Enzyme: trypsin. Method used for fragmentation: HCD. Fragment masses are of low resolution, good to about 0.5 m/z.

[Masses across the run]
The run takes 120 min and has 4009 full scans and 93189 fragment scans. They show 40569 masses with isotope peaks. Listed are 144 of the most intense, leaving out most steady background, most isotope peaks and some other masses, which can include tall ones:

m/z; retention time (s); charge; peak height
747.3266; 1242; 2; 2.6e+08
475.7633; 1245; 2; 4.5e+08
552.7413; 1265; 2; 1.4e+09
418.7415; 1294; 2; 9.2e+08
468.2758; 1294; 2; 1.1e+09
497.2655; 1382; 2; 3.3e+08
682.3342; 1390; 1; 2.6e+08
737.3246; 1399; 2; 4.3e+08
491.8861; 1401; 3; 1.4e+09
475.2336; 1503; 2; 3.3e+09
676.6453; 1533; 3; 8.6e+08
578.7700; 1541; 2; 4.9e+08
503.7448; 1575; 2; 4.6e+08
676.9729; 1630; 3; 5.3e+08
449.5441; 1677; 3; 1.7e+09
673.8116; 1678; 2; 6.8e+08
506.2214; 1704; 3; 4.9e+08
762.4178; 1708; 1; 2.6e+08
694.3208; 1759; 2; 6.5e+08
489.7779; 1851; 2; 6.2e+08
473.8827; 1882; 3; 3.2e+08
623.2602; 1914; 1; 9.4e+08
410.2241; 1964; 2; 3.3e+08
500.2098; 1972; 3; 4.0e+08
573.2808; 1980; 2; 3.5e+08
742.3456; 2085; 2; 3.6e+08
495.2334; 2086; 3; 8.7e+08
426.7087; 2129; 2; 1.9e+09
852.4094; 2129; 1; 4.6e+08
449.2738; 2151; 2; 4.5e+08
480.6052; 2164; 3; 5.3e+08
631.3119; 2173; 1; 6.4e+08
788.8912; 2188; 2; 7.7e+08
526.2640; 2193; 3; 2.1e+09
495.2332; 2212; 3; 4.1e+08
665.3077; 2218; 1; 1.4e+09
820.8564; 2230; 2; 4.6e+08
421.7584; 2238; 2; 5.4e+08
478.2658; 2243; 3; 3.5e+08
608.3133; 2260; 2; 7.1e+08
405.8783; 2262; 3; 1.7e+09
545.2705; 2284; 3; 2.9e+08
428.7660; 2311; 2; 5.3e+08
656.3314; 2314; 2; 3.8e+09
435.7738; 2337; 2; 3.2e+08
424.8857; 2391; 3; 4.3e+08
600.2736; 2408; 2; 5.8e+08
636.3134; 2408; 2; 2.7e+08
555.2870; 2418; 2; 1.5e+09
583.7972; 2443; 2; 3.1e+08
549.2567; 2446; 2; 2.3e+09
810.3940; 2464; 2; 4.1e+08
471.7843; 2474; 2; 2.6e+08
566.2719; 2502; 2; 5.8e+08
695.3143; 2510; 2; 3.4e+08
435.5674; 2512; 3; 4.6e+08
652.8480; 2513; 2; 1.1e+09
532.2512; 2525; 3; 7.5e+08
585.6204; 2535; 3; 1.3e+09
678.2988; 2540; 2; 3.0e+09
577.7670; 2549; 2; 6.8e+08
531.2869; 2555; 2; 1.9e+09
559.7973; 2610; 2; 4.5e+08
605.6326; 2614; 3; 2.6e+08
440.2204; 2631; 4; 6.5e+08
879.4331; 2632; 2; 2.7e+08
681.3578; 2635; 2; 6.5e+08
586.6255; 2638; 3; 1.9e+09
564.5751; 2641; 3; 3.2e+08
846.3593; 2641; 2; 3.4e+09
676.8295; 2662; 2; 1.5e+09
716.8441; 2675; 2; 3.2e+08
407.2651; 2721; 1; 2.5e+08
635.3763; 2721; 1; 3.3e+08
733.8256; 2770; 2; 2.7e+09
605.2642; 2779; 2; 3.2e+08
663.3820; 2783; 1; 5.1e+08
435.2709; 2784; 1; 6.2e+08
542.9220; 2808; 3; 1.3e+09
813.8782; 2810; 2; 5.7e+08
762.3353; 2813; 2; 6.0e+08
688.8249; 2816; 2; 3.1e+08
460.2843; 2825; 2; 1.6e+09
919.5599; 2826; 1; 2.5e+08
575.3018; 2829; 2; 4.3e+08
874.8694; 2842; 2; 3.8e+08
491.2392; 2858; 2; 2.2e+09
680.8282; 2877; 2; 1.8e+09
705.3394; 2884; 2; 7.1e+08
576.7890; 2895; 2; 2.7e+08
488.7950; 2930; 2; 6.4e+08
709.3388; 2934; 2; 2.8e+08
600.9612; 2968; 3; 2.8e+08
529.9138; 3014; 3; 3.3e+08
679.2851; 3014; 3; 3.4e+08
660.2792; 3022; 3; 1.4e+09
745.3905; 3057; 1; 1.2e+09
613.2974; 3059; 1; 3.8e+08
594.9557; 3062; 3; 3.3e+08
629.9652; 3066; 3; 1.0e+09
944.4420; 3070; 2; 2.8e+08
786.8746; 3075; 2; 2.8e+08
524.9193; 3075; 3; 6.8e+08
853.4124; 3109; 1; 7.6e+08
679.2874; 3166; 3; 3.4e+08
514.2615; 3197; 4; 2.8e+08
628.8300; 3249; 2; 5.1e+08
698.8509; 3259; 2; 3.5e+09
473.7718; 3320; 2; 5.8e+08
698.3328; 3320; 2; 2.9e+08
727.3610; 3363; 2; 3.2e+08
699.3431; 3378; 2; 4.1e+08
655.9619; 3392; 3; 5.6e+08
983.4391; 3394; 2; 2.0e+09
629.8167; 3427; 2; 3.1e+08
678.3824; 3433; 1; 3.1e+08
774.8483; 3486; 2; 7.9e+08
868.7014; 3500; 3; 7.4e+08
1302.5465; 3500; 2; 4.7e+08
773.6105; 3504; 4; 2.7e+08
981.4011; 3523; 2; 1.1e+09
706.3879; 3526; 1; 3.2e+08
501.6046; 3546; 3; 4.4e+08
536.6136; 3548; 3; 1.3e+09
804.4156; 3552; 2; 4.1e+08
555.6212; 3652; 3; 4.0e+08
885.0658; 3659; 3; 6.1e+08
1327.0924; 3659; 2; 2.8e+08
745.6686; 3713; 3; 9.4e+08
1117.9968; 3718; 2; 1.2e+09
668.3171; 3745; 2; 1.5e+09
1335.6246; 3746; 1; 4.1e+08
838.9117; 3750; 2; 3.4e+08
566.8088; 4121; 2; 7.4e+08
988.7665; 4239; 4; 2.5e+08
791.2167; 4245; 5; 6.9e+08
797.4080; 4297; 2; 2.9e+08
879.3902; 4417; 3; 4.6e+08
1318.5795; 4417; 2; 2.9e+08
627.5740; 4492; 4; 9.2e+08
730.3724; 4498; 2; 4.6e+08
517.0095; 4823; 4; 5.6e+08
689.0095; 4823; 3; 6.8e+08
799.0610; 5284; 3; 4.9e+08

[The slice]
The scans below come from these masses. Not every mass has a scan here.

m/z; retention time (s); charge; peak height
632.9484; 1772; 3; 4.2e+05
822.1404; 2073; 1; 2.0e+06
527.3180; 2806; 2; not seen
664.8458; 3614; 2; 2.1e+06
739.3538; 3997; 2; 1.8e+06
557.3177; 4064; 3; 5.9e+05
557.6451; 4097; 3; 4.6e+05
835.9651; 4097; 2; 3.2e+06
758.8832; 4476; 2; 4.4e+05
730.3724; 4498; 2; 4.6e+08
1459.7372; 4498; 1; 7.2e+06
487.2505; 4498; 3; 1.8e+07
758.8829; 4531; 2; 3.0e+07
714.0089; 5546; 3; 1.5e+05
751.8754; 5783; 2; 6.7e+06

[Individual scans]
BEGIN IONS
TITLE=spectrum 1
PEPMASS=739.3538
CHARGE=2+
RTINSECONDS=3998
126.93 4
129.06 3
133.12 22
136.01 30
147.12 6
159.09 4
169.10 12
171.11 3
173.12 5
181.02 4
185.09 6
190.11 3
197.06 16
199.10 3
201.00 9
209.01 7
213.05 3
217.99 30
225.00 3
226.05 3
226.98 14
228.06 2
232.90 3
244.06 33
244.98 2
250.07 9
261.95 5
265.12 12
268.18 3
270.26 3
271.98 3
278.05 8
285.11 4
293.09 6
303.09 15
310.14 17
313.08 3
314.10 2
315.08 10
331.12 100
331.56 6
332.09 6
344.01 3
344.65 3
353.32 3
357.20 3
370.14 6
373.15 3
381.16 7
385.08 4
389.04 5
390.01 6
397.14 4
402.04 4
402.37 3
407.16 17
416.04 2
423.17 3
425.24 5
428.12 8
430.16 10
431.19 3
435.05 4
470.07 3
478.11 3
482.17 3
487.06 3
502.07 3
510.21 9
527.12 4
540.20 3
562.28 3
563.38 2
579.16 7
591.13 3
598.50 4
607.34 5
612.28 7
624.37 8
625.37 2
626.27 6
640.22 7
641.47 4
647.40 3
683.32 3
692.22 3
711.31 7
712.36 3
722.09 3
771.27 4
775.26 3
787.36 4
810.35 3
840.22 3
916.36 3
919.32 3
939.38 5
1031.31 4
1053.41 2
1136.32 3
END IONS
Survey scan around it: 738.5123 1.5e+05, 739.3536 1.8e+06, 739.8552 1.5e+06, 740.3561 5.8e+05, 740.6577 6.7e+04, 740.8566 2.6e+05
Peak labels: y1 +N = 133.12, y2 +E = 261.95, y3 +Y = 425.24, b2 +C[Carbamidomethyl]G = 217.99, b3 +L = 331.12, b4 +V = 430.16, b5 +P = 527.12, b6 +V = 626.27, b8 +LA = 810.35, b9 +E = 939.38, b10 +N = 1053.41, y2-H2O = 244.06, y3-H2O = 407.16, b2-NH3 = 201.00, b3-H2O = 313.08, b5-NH3 = 510.21, a2 = 190.11, a3 = 303.09, immonium Y = 136.01, b4+i = 431.19
Best match: C[Carbamidomethyl]GLVPVLAENYEN
Confidence in the match: 0.99
Competing matches: n/a

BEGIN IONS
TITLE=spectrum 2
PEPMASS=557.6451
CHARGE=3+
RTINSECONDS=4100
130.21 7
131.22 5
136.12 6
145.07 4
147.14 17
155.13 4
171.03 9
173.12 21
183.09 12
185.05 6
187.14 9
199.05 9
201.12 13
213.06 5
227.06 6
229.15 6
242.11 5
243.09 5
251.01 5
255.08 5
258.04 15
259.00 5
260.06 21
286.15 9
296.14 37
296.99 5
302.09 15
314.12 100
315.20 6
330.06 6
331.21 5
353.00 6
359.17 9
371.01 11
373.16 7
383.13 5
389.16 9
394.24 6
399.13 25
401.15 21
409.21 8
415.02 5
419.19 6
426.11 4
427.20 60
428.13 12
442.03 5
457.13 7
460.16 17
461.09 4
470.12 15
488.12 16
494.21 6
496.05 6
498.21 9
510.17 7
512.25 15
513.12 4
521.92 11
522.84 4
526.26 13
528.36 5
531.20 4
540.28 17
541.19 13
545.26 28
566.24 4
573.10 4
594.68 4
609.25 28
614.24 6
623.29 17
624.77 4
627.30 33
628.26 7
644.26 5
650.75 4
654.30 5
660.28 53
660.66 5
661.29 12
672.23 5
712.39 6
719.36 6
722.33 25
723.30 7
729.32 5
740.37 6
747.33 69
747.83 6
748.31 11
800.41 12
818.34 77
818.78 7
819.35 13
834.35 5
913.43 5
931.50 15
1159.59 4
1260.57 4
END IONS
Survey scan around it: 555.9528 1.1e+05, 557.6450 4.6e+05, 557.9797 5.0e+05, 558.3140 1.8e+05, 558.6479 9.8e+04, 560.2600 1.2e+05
Peak labels: y1 +K = 147.14, y2 +I = 260.06, y3 +V = 359.17, y4 +E = 488.12, y5 +G = 545.26, y6 +N[Deamidated] = 660.28, y7 +S = 747.33, y8 +A = 818.34, y9 +I = 931.50, y11 +DL = 1159.59, y12 +T = 1260.57, b2 +VT = 201.12, b3 +I = 314.12, b5 +PT = 512.25, b6 +D = 627.30, b7 +L = 740.37, b8^2 +I = 427.20, y2-H2O = 242.11, y7-H2O = 729.32, y9-H2O = 913.43, b2-H2O = 183.09, b3-H2O = 296.14, b5-H2O = 494.21, b6-H2O = 609.25, b7-H2O = 722.33, a2 = 173.12, a3 = 286.15, a7 = 712.39, y8-NH3^2 or y8-H2O^2 = 401.15, b5+i = 513.12, b6+i = 628.26, b7-H2O+i = 723.30
Best match: VTIPTDLIASN[Deamidated]GEVIK
Confidence in the match: 0.99
Competing matches: n/a

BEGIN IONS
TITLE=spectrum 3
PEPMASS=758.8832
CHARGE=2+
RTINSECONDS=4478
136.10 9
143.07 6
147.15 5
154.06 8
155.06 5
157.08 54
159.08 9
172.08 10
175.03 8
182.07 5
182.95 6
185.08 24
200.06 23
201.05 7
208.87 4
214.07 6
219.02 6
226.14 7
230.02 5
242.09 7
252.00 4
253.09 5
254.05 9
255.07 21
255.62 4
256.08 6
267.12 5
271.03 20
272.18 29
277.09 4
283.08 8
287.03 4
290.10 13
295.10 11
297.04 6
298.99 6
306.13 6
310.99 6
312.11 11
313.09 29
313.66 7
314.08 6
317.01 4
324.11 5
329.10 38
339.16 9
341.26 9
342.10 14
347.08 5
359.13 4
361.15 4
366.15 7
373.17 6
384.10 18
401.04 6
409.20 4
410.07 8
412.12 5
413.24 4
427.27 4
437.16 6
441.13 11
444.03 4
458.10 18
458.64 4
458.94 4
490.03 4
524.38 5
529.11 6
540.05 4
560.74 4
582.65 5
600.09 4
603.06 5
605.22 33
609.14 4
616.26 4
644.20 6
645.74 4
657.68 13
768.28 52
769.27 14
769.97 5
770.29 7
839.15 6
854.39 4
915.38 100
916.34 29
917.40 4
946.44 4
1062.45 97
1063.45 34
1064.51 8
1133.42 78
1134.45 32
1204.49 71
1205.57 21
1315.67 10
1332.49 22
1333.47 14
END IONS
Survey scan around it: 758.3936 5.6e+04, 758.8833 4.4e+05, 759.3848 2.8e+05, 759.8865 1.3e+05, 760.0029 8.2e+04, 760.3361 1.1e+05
Peak labels: y1 +R = 175.03, y2 +P = 272.18, y4 +FE[Carbamidomethyl] = 605.22, y5 +Y = 768.28, y6 +F = 915.38, y7 +F = 1062.45, y8 +A = 1133.42, y9 +A = 1204.49, y10 +Q = 1332.49, b2 +AI = 185.08, b3 +Q = 313.09, b4 +A = 384.10, y2-H2O = 254.05, y2-NH3 = 255.07, y3-NH3 = 441.13, b3-H2O = 295.10, b4-H2O = 366.15, b5-H2O = 437.16, a2 = 157.08, a5 = 427.27, y3 or y6^2 = 458.10, immonium Y = 136.10, y5+i = 769.27, y6+i = 916.34, y7+i = 1063.45, y8+i = 1134.45, y9+i = 1205.57, y10+i = 1333.47
Best match: AIQAAFFYFE[Carbamidomethyl]PR
Confidence in the match: 0.70
Competing matches: n/a

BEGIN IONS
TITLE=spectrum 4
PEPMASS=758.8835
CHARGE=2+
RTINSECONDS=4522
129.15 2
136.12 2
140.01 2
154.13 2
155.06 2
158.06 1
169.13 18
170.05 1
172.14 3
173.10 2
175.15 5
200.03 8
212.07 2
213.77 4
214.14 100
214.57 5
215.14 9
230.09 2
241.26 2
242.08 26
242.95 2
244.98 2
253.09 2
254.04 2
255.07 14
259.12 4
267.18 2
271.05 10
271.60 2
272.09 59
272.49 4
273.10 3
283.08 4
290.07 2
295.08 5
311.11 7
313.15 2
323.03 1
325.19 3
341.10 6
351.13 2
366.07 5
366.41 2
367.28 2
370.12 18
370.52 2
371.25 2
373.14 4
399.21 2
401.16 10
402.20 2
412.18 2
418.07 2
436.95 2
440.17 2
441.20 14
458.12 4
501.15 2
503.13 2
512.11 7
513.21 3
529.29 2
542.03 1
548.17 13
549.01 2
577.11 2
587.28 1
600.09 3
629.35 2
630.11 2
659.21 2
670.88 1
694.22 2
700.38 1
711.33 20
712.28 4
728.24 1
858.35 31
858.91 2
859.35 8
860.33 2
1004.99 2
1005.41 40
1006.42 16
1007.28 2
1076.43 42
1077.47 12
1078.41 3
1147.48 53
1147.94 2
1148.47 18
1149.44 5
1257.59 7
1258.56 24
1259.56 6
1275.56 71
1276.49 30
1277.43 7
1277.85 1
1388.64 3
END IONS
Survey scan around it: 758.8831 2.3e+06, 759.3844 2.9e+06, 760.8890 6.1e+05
Peak labels: y1 +R = 175.15, y2 +P = 272.09, y3 +E = 401.16, y4 +F = 548.17, y5 +Y = 711.33, y6 +F = 858.35, y7 +F = 1005.41, y8 +A = 1076.43, y9 +A = 1147.48, y10 +Q = 1275.56, y11 +I = 1388.64, b2 +[Carbamidomethyl]-AI = 242.08, b3 +Q = 370.12, b4 +A = 441.20, b5 +A = 512.11, y2-NH3 = 255.07, y5-NH3 = 694.22, y10-H2O = 1257.59, y10-NH3 = 1258.56, a2 = 214.14, immonium Y = 136.12, y3+i = 402.20, y4+i = 549.01, y5+i = 712.28, y7+i = 1006.42, y8+i = 1077.47, y10-NH3+i = 1259.56, y10+i = 1276.49
Best match: [Carbamidomethyl]-AIQAAFFYFEPR
Confidence in the match: 0.90
Competing matches: n/a

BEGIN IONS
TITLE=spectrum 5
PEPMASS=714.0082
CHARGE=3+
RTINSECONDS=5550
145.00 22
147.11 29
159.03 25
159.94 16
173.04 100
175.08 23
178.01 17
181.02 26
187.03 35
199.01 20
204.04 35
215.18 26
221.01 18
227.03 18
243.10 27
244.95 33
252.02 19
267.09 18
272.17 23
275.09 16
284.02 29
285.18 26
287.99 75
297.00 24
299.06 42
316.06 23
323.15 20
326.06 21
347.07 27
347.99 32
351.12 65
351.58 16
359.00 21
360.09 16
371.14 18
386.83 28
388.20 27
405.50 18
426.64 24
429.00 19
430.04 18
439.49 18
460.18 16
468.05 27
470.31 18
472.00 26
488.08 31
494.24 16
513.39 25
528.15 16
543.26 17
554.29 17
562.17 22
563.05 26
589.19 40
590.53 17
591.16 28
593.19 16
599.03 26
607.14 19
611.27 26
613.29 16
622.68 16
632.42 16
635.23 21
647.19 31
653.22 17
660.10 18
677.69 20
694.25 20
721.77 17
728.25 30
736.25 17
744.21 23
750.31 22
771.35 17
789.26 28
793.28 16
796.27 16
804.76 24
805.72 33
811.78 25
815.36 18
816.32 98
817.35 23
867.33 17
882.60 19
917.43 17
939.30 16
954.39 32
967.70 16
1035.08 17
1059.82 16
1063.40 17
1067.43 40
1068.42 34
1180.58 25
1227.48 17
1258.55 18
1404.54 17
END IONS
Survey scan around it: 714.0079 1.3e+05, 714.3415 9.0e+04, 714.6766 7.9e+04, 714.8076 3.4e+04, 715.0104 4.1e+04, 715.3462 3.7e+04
Peak labels: y1 +R = 175.08, y5 = 563.05, b5 = 472.00, b7^2 +KT = 351.12, b8 +D = 816.32, b13^2 = 632.42, y3-H2O = 371.14, y2 or b3 = 287.99, b16^2 or y7-NH3 = 789.26, b8+i = 817.35
Best match: TEGPSKTDDSTSGARSSSTIR
Confidence in the match: 0.50
Competing matches: n/a

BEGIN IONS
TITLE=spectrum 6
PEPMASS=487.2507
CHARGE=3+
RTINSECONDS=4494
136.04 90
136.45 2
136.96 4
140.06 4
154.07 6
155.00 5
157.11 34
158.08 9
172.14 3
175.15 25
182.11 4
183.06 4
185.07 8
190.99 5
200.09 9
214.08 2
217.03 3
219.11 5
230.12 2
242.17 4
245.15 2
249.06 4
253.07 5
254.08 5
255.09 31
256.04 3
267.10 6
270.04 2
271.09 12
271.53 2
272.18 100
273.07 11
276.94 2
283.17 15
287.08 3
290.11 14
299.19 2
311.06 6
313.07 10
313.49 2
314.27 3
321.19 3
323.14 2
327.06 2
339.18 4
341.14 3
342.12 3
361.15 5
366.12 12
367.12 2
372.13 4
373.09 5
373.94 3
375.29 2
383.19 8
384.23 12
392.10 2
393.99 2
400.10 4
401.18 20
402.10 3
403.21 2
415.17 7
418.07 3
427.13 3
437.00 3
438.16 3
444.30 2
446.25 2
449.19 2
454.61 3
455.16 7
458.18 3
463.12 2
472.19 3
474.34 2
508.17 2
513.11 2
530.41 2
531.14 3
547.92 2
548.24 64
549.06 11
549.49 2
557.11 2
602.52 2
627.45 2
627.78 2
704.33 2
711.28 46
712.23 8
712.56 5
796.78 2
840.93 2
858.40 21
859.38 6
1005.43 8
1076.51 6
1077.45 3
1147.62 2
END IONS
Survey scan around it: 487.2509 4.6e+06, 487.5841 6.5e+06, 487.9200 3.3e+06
Against scan 4, the neutral mass is about 57.02 Da lighter. Shared peaks include scan 4's y2, y3, y4, y5, y6, y7, y8 and y9. Shifted by that mass: that scan's b2 to 185.07, b3 to 313.07, b4 to 384.23, b5 to 455.16.
Peak labels: y1 +R = 175.15, y2 +P = 272.18, y3 +E = 401.18, y4 +F = 548.24, y5 +Y = 711.28, y6 +F = 858.40, y7 +F = 1005.43, y8 +A = 1076.51, y9 +A = 1147.62, b2 +AI = 185.07, b3 +Q = 313.07, b4 +A = 384.23, b5 +A = 455.16, y2-H2O = 254.08, y2-NH3 = 255.09, y3-H2O = 383.19, b5-NH3 = 438.16, a2 or y1-H2O = 157.11, b7-H2O^2 or b4-H2O = 366.12, immonium Y = 136.04, y3+i = 402.10, y4+i = 549.06, y5+i = 712.23, y6+i = 859.38, y8+i = 1077.45
Best match: AIQAAFFYFEPR
Confidence in the match: 0.99
Competing matches: n/a

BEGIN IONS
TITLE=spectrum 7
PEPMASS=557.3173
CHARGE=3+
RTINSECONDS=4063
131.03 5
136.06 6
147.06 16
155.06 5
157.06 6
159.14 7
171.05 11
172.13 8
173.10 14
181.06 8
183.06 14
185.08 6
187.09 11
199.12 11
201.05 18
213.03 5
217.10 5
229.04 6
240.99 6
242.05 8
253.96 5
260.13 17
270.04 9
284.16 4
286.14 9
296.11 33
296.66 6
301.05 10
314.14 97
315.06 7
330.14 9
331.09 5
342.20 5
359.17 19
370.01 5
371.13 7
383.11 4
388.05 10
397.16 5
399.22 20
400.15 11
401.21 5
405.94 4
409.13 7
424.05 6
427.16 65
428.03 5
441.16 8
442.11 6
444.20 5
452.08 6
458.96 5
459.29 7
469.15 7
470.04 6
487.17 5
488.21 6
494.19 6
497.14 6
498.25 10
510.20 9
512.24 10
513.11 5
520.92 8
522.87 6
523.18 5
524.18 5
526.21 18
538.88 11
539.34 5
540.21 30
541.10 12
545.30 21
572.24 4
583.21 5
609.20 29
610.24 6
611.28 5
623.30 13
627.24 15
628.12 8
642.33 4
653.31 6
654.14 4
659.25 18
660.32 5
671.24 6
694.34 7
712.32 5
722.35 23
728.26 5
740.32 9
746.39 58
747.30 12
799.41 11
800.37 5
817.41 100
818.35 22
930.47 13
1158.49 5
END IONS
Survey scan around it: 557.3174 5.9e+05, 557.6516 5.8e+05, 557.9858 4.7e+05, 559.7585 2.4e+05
Compared with scan 2, this peptide measures about 0.98 Da lighter. The peaks in common include that scan's b6, b7, b8^2, y1, y2, y3, y4 and y5.
Peak labels: y1 +K = 147.06, y2 +I = 260.13, y3 +V = 359.17, y4 +E = 488.21, y5 +G = 545.30, y6 +N = 659.25, y6^2 = 330.14, y7 +S = 746.39, y8 +A = 817.41, y8^2 = 409.13, y9 +I = 930.47, y11 +DL = 1158.49, b2 +VT = 201.05, b3 +I = 314.14, b5 +PT = 512.24, b6 +D = 627.24, b7 +L = 740.32, b8^2 +I = 427.16, y3-NH3 = 342.20, y6-NH3 = 642.33, y8-H2O = 799.41, b2-H2O = 183.06, b3-H2O = 296.11, b5-H2O = 494.19, b6-H2O = 609.20, b7-H2O = 722.35, a2 = 173.10, a3 = 286.14, b6-H2O+i = 610.24, b6+i = 628.12, y6+i = 660.32, y7+i = 747.30, y8+i = 818.35
Best match: VTIPTDLIASNGEVIK
Confidence in the match: 0.99
Competing matches: n/a

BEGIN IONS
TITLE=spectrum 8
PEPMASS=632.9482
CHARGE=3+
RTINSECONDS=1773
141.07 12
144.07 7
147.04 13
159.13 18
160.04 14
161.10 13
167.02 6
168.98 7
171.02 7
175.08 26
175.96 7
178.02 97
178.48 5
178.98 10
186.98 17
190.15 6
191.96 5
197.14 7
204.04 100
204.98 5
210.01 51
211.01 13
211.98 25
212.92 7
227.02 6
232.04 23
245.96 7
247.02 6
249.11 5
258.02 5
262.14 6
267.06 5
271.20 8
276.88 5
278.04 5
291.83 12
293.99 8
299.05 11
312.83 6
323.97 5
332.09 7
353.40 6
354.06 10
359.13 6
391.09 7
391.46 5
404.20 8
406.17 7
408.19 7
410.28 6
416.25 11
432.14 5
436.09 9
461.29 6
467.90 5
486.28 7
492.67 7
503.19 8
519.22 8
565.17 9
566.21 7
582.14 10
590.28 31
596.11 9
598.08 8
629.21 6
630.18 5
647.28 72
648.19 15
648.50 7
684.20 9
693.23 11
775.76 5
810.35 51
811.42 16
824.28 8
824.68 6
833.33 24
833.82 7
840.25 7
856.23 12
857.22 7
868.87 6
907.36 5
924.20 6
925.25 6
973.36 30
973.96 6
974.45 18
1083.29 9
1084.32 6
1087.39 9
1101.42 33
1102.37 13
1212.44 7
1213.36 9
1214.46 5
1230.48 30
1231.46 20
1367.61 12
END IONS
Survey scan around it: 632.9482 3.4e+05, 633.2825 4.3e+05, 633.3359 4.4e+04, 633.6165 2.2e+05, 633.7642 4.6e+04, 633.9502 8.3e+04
Peak labels: y1 +R = 175.08, y3 +AL = 359.13, y4 +G = 416.25, y5 +S = 503.19, y6 +S = 590.28, y7 +G = 647.28, y8 +Y = 810.35, y9 +Y = 973.36, y10 +Q = 1101.42, y11 +E = 1230.48, y12 +H = 1367.61, y12^2 = 684.20, y15^2 +PNS = 833.33, y16^2 +A = 868.87, b2 +C[Carbamidomethyl]A = 232.04, b9 = 1087.39, y2-NH3 = 271.20, a2 = 204.04, y7+i = 648.19, y8+i = 811.42, y10+i = 1102.37, y11+i = 1231.46
Best match: C[Carbamidomethyl]APNSHEQYYGSSGALR
Confidence in the match: 0.99
Competing matches: n/a

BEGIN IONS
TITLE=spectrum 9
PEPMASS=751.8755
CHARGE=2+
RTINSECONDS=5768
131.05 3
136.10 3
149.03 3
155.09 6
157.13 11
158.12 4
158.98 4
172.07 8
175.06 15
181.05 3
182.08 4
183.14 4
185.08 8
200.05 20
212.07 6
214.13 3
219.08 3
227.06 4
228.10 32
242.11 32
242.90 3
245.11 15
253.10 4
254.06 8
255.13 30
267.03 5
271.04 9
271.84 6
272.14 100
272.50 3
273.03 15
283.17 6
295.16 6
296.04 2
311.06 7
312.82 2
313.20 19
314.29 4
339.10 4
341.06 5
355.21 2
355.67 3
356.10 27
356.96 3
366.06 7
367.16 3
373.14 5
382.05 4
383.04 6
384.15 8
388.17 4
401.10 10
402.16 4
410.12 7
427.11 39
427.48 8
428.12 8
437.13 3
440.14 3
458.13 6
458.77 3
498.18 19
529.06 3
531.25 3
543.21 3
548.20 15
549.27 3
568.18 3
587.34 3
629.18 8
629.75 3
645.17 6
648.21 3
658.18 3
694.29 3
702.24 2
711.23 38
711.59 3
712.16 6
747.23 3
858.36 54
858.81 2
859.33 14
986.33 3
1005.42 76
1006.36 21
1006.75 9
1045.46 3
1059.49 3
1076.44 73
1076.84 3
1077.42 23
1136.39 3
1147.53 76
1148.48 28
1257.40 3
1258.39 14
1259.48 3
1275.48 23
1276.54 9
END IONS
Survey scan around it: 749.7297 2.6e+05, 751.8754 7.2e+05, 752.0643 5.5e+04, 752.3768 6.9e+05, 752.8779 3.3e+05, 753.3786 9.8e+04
Against scan 4, this peptide measures about 14.02 Da lighter. Recurring here: that scan's y3, y4, y5, y6, y7, y8, y9 and y10. Shifted by that mass: scan 4's b2 to 228.10, b3 to 356.10, b4 to 427.11, b5 to 498.18.
Peak labels: y1 +R = 175.06, y2 +P = 272.14, y3 +E = 401.10, y4 +F = 548.20, y5 +Y = 711.23, y6 +F = 858.36, y7 +F = 1005.42, y8 +A = 1076.44, y9 +A = 1147.53, y10 +Q = 1275.48, b2 +[Carbamyl]-AI = 228.10, b3 +Q = 356.10, b4 +A = 427.11, b5 +A = 498.18, b6 +F = 645.17, y1-H2O = 157.13, y2-H2O = 254.06, y3-NH3 = 384.15, y4-NH3 = 531.25, y5-NH3 = 694.29, y8-NH3 = 1059.49, b3-NH3 = 339.10, b4-NH3 = 410.12, a2 = 200.05, immonium Y = 136.10, b3+i = 356.96, y4+i = 549.27, y7+i = 1006.36, y9+i = 1148.48, y10+i = 1276.54
Best match: [Carbamyl]-AIQAAFFYFEPR
Confidence in the match: 0.85
Competing matches: n/a

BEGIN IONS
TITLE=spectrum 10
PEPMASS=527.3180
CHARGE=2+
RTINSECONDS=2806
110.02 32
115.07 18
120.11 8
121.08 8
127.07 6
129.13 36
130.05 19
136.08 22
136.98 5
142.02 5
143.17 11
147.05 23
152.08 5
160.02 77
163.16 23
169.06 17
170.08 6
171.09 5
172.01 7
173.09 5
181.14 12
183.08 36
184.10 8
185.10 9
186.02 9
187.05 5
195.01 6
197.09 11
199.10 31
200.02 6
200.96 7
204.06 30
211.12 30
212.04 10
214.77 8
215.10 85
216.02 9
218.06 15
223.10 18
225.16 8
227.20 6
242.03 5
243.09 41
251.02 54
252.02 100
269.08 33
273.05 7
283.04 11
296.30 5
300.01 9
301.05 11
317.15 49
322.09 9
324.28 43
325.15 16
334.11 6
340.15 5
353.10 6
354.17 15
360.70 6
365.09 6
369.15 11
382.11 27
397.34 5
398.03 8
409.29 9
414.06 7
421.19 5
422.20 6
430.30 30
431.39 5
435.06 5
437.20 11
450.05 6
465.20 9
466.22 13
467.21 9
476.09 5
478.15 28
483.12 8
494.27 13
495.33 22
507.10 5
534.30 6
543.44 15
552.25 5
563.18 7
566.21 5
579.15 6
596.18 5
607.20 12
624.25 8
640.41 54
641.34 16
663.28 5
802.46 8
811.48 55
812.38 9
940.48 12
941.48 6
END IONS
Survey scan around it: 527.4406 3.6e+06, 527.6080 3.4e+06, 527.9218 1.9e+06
Peak labels: y1 +K = 147.05, y2 +G = 204.06, y3 +L = 317.15, y4 +I = 430.30, y5 +I = 543.44, y6 +P = 640.41, y8 +GN = 811.48, y9 +E = 940.48, b2 +LE = 243.09, b4 +GN = 414.06, b6 +PI = 624.25, y1-H2O = 129.13, b2-H2O = 225.16, b5-NH3 = 494.27, b6-NH3 = 607.20, a2 = 215.10, y4+i = 431.39, y6+i = 641.34, y8+i = 812.38, y9+i = 941.48
Best match: LEGNPIILGK
Confidence in the match: 0.99
Competing matches: n/a

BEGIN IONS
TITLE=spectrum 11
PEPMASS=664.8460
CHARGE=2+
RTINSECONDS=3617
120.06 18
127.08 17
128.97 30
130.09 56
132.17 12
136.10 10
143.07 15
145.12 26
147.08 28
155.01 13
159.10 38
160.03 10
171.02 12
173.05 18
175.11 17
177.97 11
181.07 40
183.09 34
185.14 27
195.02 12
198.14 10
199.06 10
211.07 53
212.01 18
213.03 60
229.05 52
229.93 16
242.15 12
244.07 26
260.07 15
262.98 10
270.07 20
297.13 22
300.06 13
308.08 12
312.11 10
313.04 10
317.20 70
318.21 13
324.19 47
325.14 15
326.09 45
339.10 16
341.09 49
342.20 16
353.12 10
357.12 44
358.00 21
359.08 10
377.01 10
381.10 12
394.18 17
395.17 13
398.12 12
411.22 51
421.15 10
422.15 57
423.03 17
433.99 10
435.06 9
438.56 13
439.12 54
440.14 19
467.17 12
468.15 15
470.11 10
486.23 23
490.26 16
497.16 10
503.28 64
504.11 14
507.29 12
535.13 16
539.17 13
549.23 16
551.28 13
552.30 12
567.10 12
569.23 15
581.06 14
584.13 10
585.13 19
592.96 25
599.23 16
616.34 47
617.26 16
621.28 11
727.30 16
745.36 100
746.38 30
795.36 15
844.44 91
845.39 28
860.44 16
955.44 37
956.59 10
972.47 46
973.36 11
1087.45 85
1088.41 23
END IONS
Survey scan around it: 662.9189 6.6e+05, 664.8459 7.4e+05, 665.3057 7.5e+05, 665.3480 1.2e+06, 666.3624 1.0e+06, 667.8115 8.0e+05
Peak labels: y1 +K = 147.08, y2 +L = 260.07, y3 +G = 317.20, y4 +W = 503.28, y5 +L = 616.34, y6 +E = 745.36, y7 +V = 844.44, y8 +Q = 972.47, y9 +D = 1087.45, y10^2 +P = 592.96, y11^2 +G = 621.28, b2 +SG = 145.12, b4 +PD = 357.12, b6 +QV = 584.13, y1-H2O = 128.97, y1-NH3 = 130.09, y4-NH3 = 486.23, b2-H2O = 127.08, b4-H2O = 339.10, b5-H2O = 467.17, b5-NH3 = 468.15, b3 or y2-H2O = 242.15, immonium W = 159.10, y4+i = 504.11, y5+i = 617.26, y6+i = 746.38, y7+i = 845.39, y8+i = 973.36, y9+i = 1088.41
Best match: SGPDQVELWGLK
Confidence in the match: 0.99
Competing matches: n/a

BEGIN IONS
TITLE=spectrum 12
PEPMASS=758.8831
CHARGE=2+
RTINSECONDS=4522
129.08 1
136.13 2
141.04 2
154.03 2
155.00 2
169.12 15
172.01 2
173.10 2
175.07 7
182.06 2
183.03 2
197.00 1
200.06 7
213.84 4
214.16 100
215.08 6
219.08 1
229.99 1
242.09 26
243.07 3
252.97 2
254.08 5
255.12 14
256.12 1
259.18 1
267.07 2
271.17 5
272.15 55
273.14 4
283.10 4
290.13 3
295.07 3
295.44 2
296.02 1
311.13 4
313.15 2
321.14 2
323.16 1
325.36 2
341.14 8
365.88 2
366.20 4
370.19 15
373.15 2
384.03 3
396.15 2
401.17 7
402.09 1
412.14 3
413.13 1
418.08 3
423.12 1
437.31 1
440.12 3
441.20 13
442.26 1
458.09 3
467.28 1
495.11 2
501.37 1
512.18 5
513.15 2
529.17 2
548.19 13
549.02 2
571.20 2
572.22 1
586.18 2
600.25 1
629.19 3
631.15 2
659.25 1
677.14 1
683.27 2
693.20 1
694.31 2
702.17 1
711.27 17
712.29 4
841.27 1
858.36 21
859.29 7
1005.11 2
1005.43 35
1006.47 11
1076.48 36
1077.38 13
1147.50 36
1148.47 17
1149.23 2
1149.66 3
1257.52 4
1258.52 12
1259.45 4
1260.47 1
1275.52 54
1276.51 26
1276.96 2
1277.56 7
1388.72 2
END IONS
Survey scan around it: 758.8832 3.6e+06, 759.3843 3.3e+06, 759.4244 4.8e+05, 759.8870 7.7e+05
The same precursor as scan 4 and at about the same time. The peaks in common include that scan's y4, y5, y6, y7, y8, y9, y10 and y11.
Peak labels: y1 +R = 175.07, y2 +P = 272.15, y3 +E = 401.17, y4 +F = 548.19, y5 +Y = 711.27, y6 +F = 858.36, y7 +F = 1005.43, y8 +A = 1076.48, y9 +A = 1147.50, y10 +Q = 1275.52, y11 +I = 1388.72, b2 +[Carbamidomethyl]-AI = 242.09, b3 +Q = 370.19, b4 +A = 441.20, b5 +A = 512.18, y2-H2O = 254.08, y2-NH3 = 255.12, y10-H2O = 1257.52, y10-NH3 = 1258.52, a2 = 214.16, immonium Y = 136.13, y3+i = 402.09, b4+i = 442.26, b5+i = 513.15, y4+i = 549.02, y5+i = 712.29, y6+i = 859.29, y7+i = 1006.47, y8+i = 1077.38, y9+i = 1148.47, y10-NH3+i = 1259.45, y10+i = 1276.51
Best match: [Carbamidomethyl]-AIQAAFFYFEPR
Confidence in the match: 0.90
Competing matches: n/a

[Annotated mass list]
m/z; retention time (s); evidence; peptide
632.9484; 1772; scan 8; C[Carbamidomethyl]APNSHEQYYGSSGALR
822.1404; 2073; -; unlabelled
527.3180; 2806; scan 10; LEGNPIILGK
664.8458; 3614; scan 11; SGPDQVELWGLK
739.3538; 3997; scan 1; C[Carbamidomethyl]GLVPVLAENYEN
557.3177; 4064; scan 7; VTIPTDLIASNGEVIK
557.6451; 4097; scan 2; VTIPTDLIASN[Deamidated]GEVIK
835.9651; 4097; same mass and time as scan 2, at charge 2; VTIPTDLIASN[Deamidated]GEVIK
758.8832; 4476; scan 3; AIQAAFFYFE[Carbamidomethyl]PR (uncertain)
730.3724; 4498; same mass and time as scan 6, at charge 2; AIQAAFFYFEPR
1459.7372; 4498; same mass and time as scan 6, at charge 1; AIQAAFFYFEPR
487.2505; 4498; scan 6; AIQAAFFYFEPR
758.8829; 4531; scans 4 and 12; [Carbamidomethyl]-AIQAAFFYFEPR
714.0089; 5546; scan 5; TEGPSKTDDSTSGARSSSTIR (uncertain)
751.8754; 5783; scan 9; [Carbamyl]-AIQAAFFYFEPR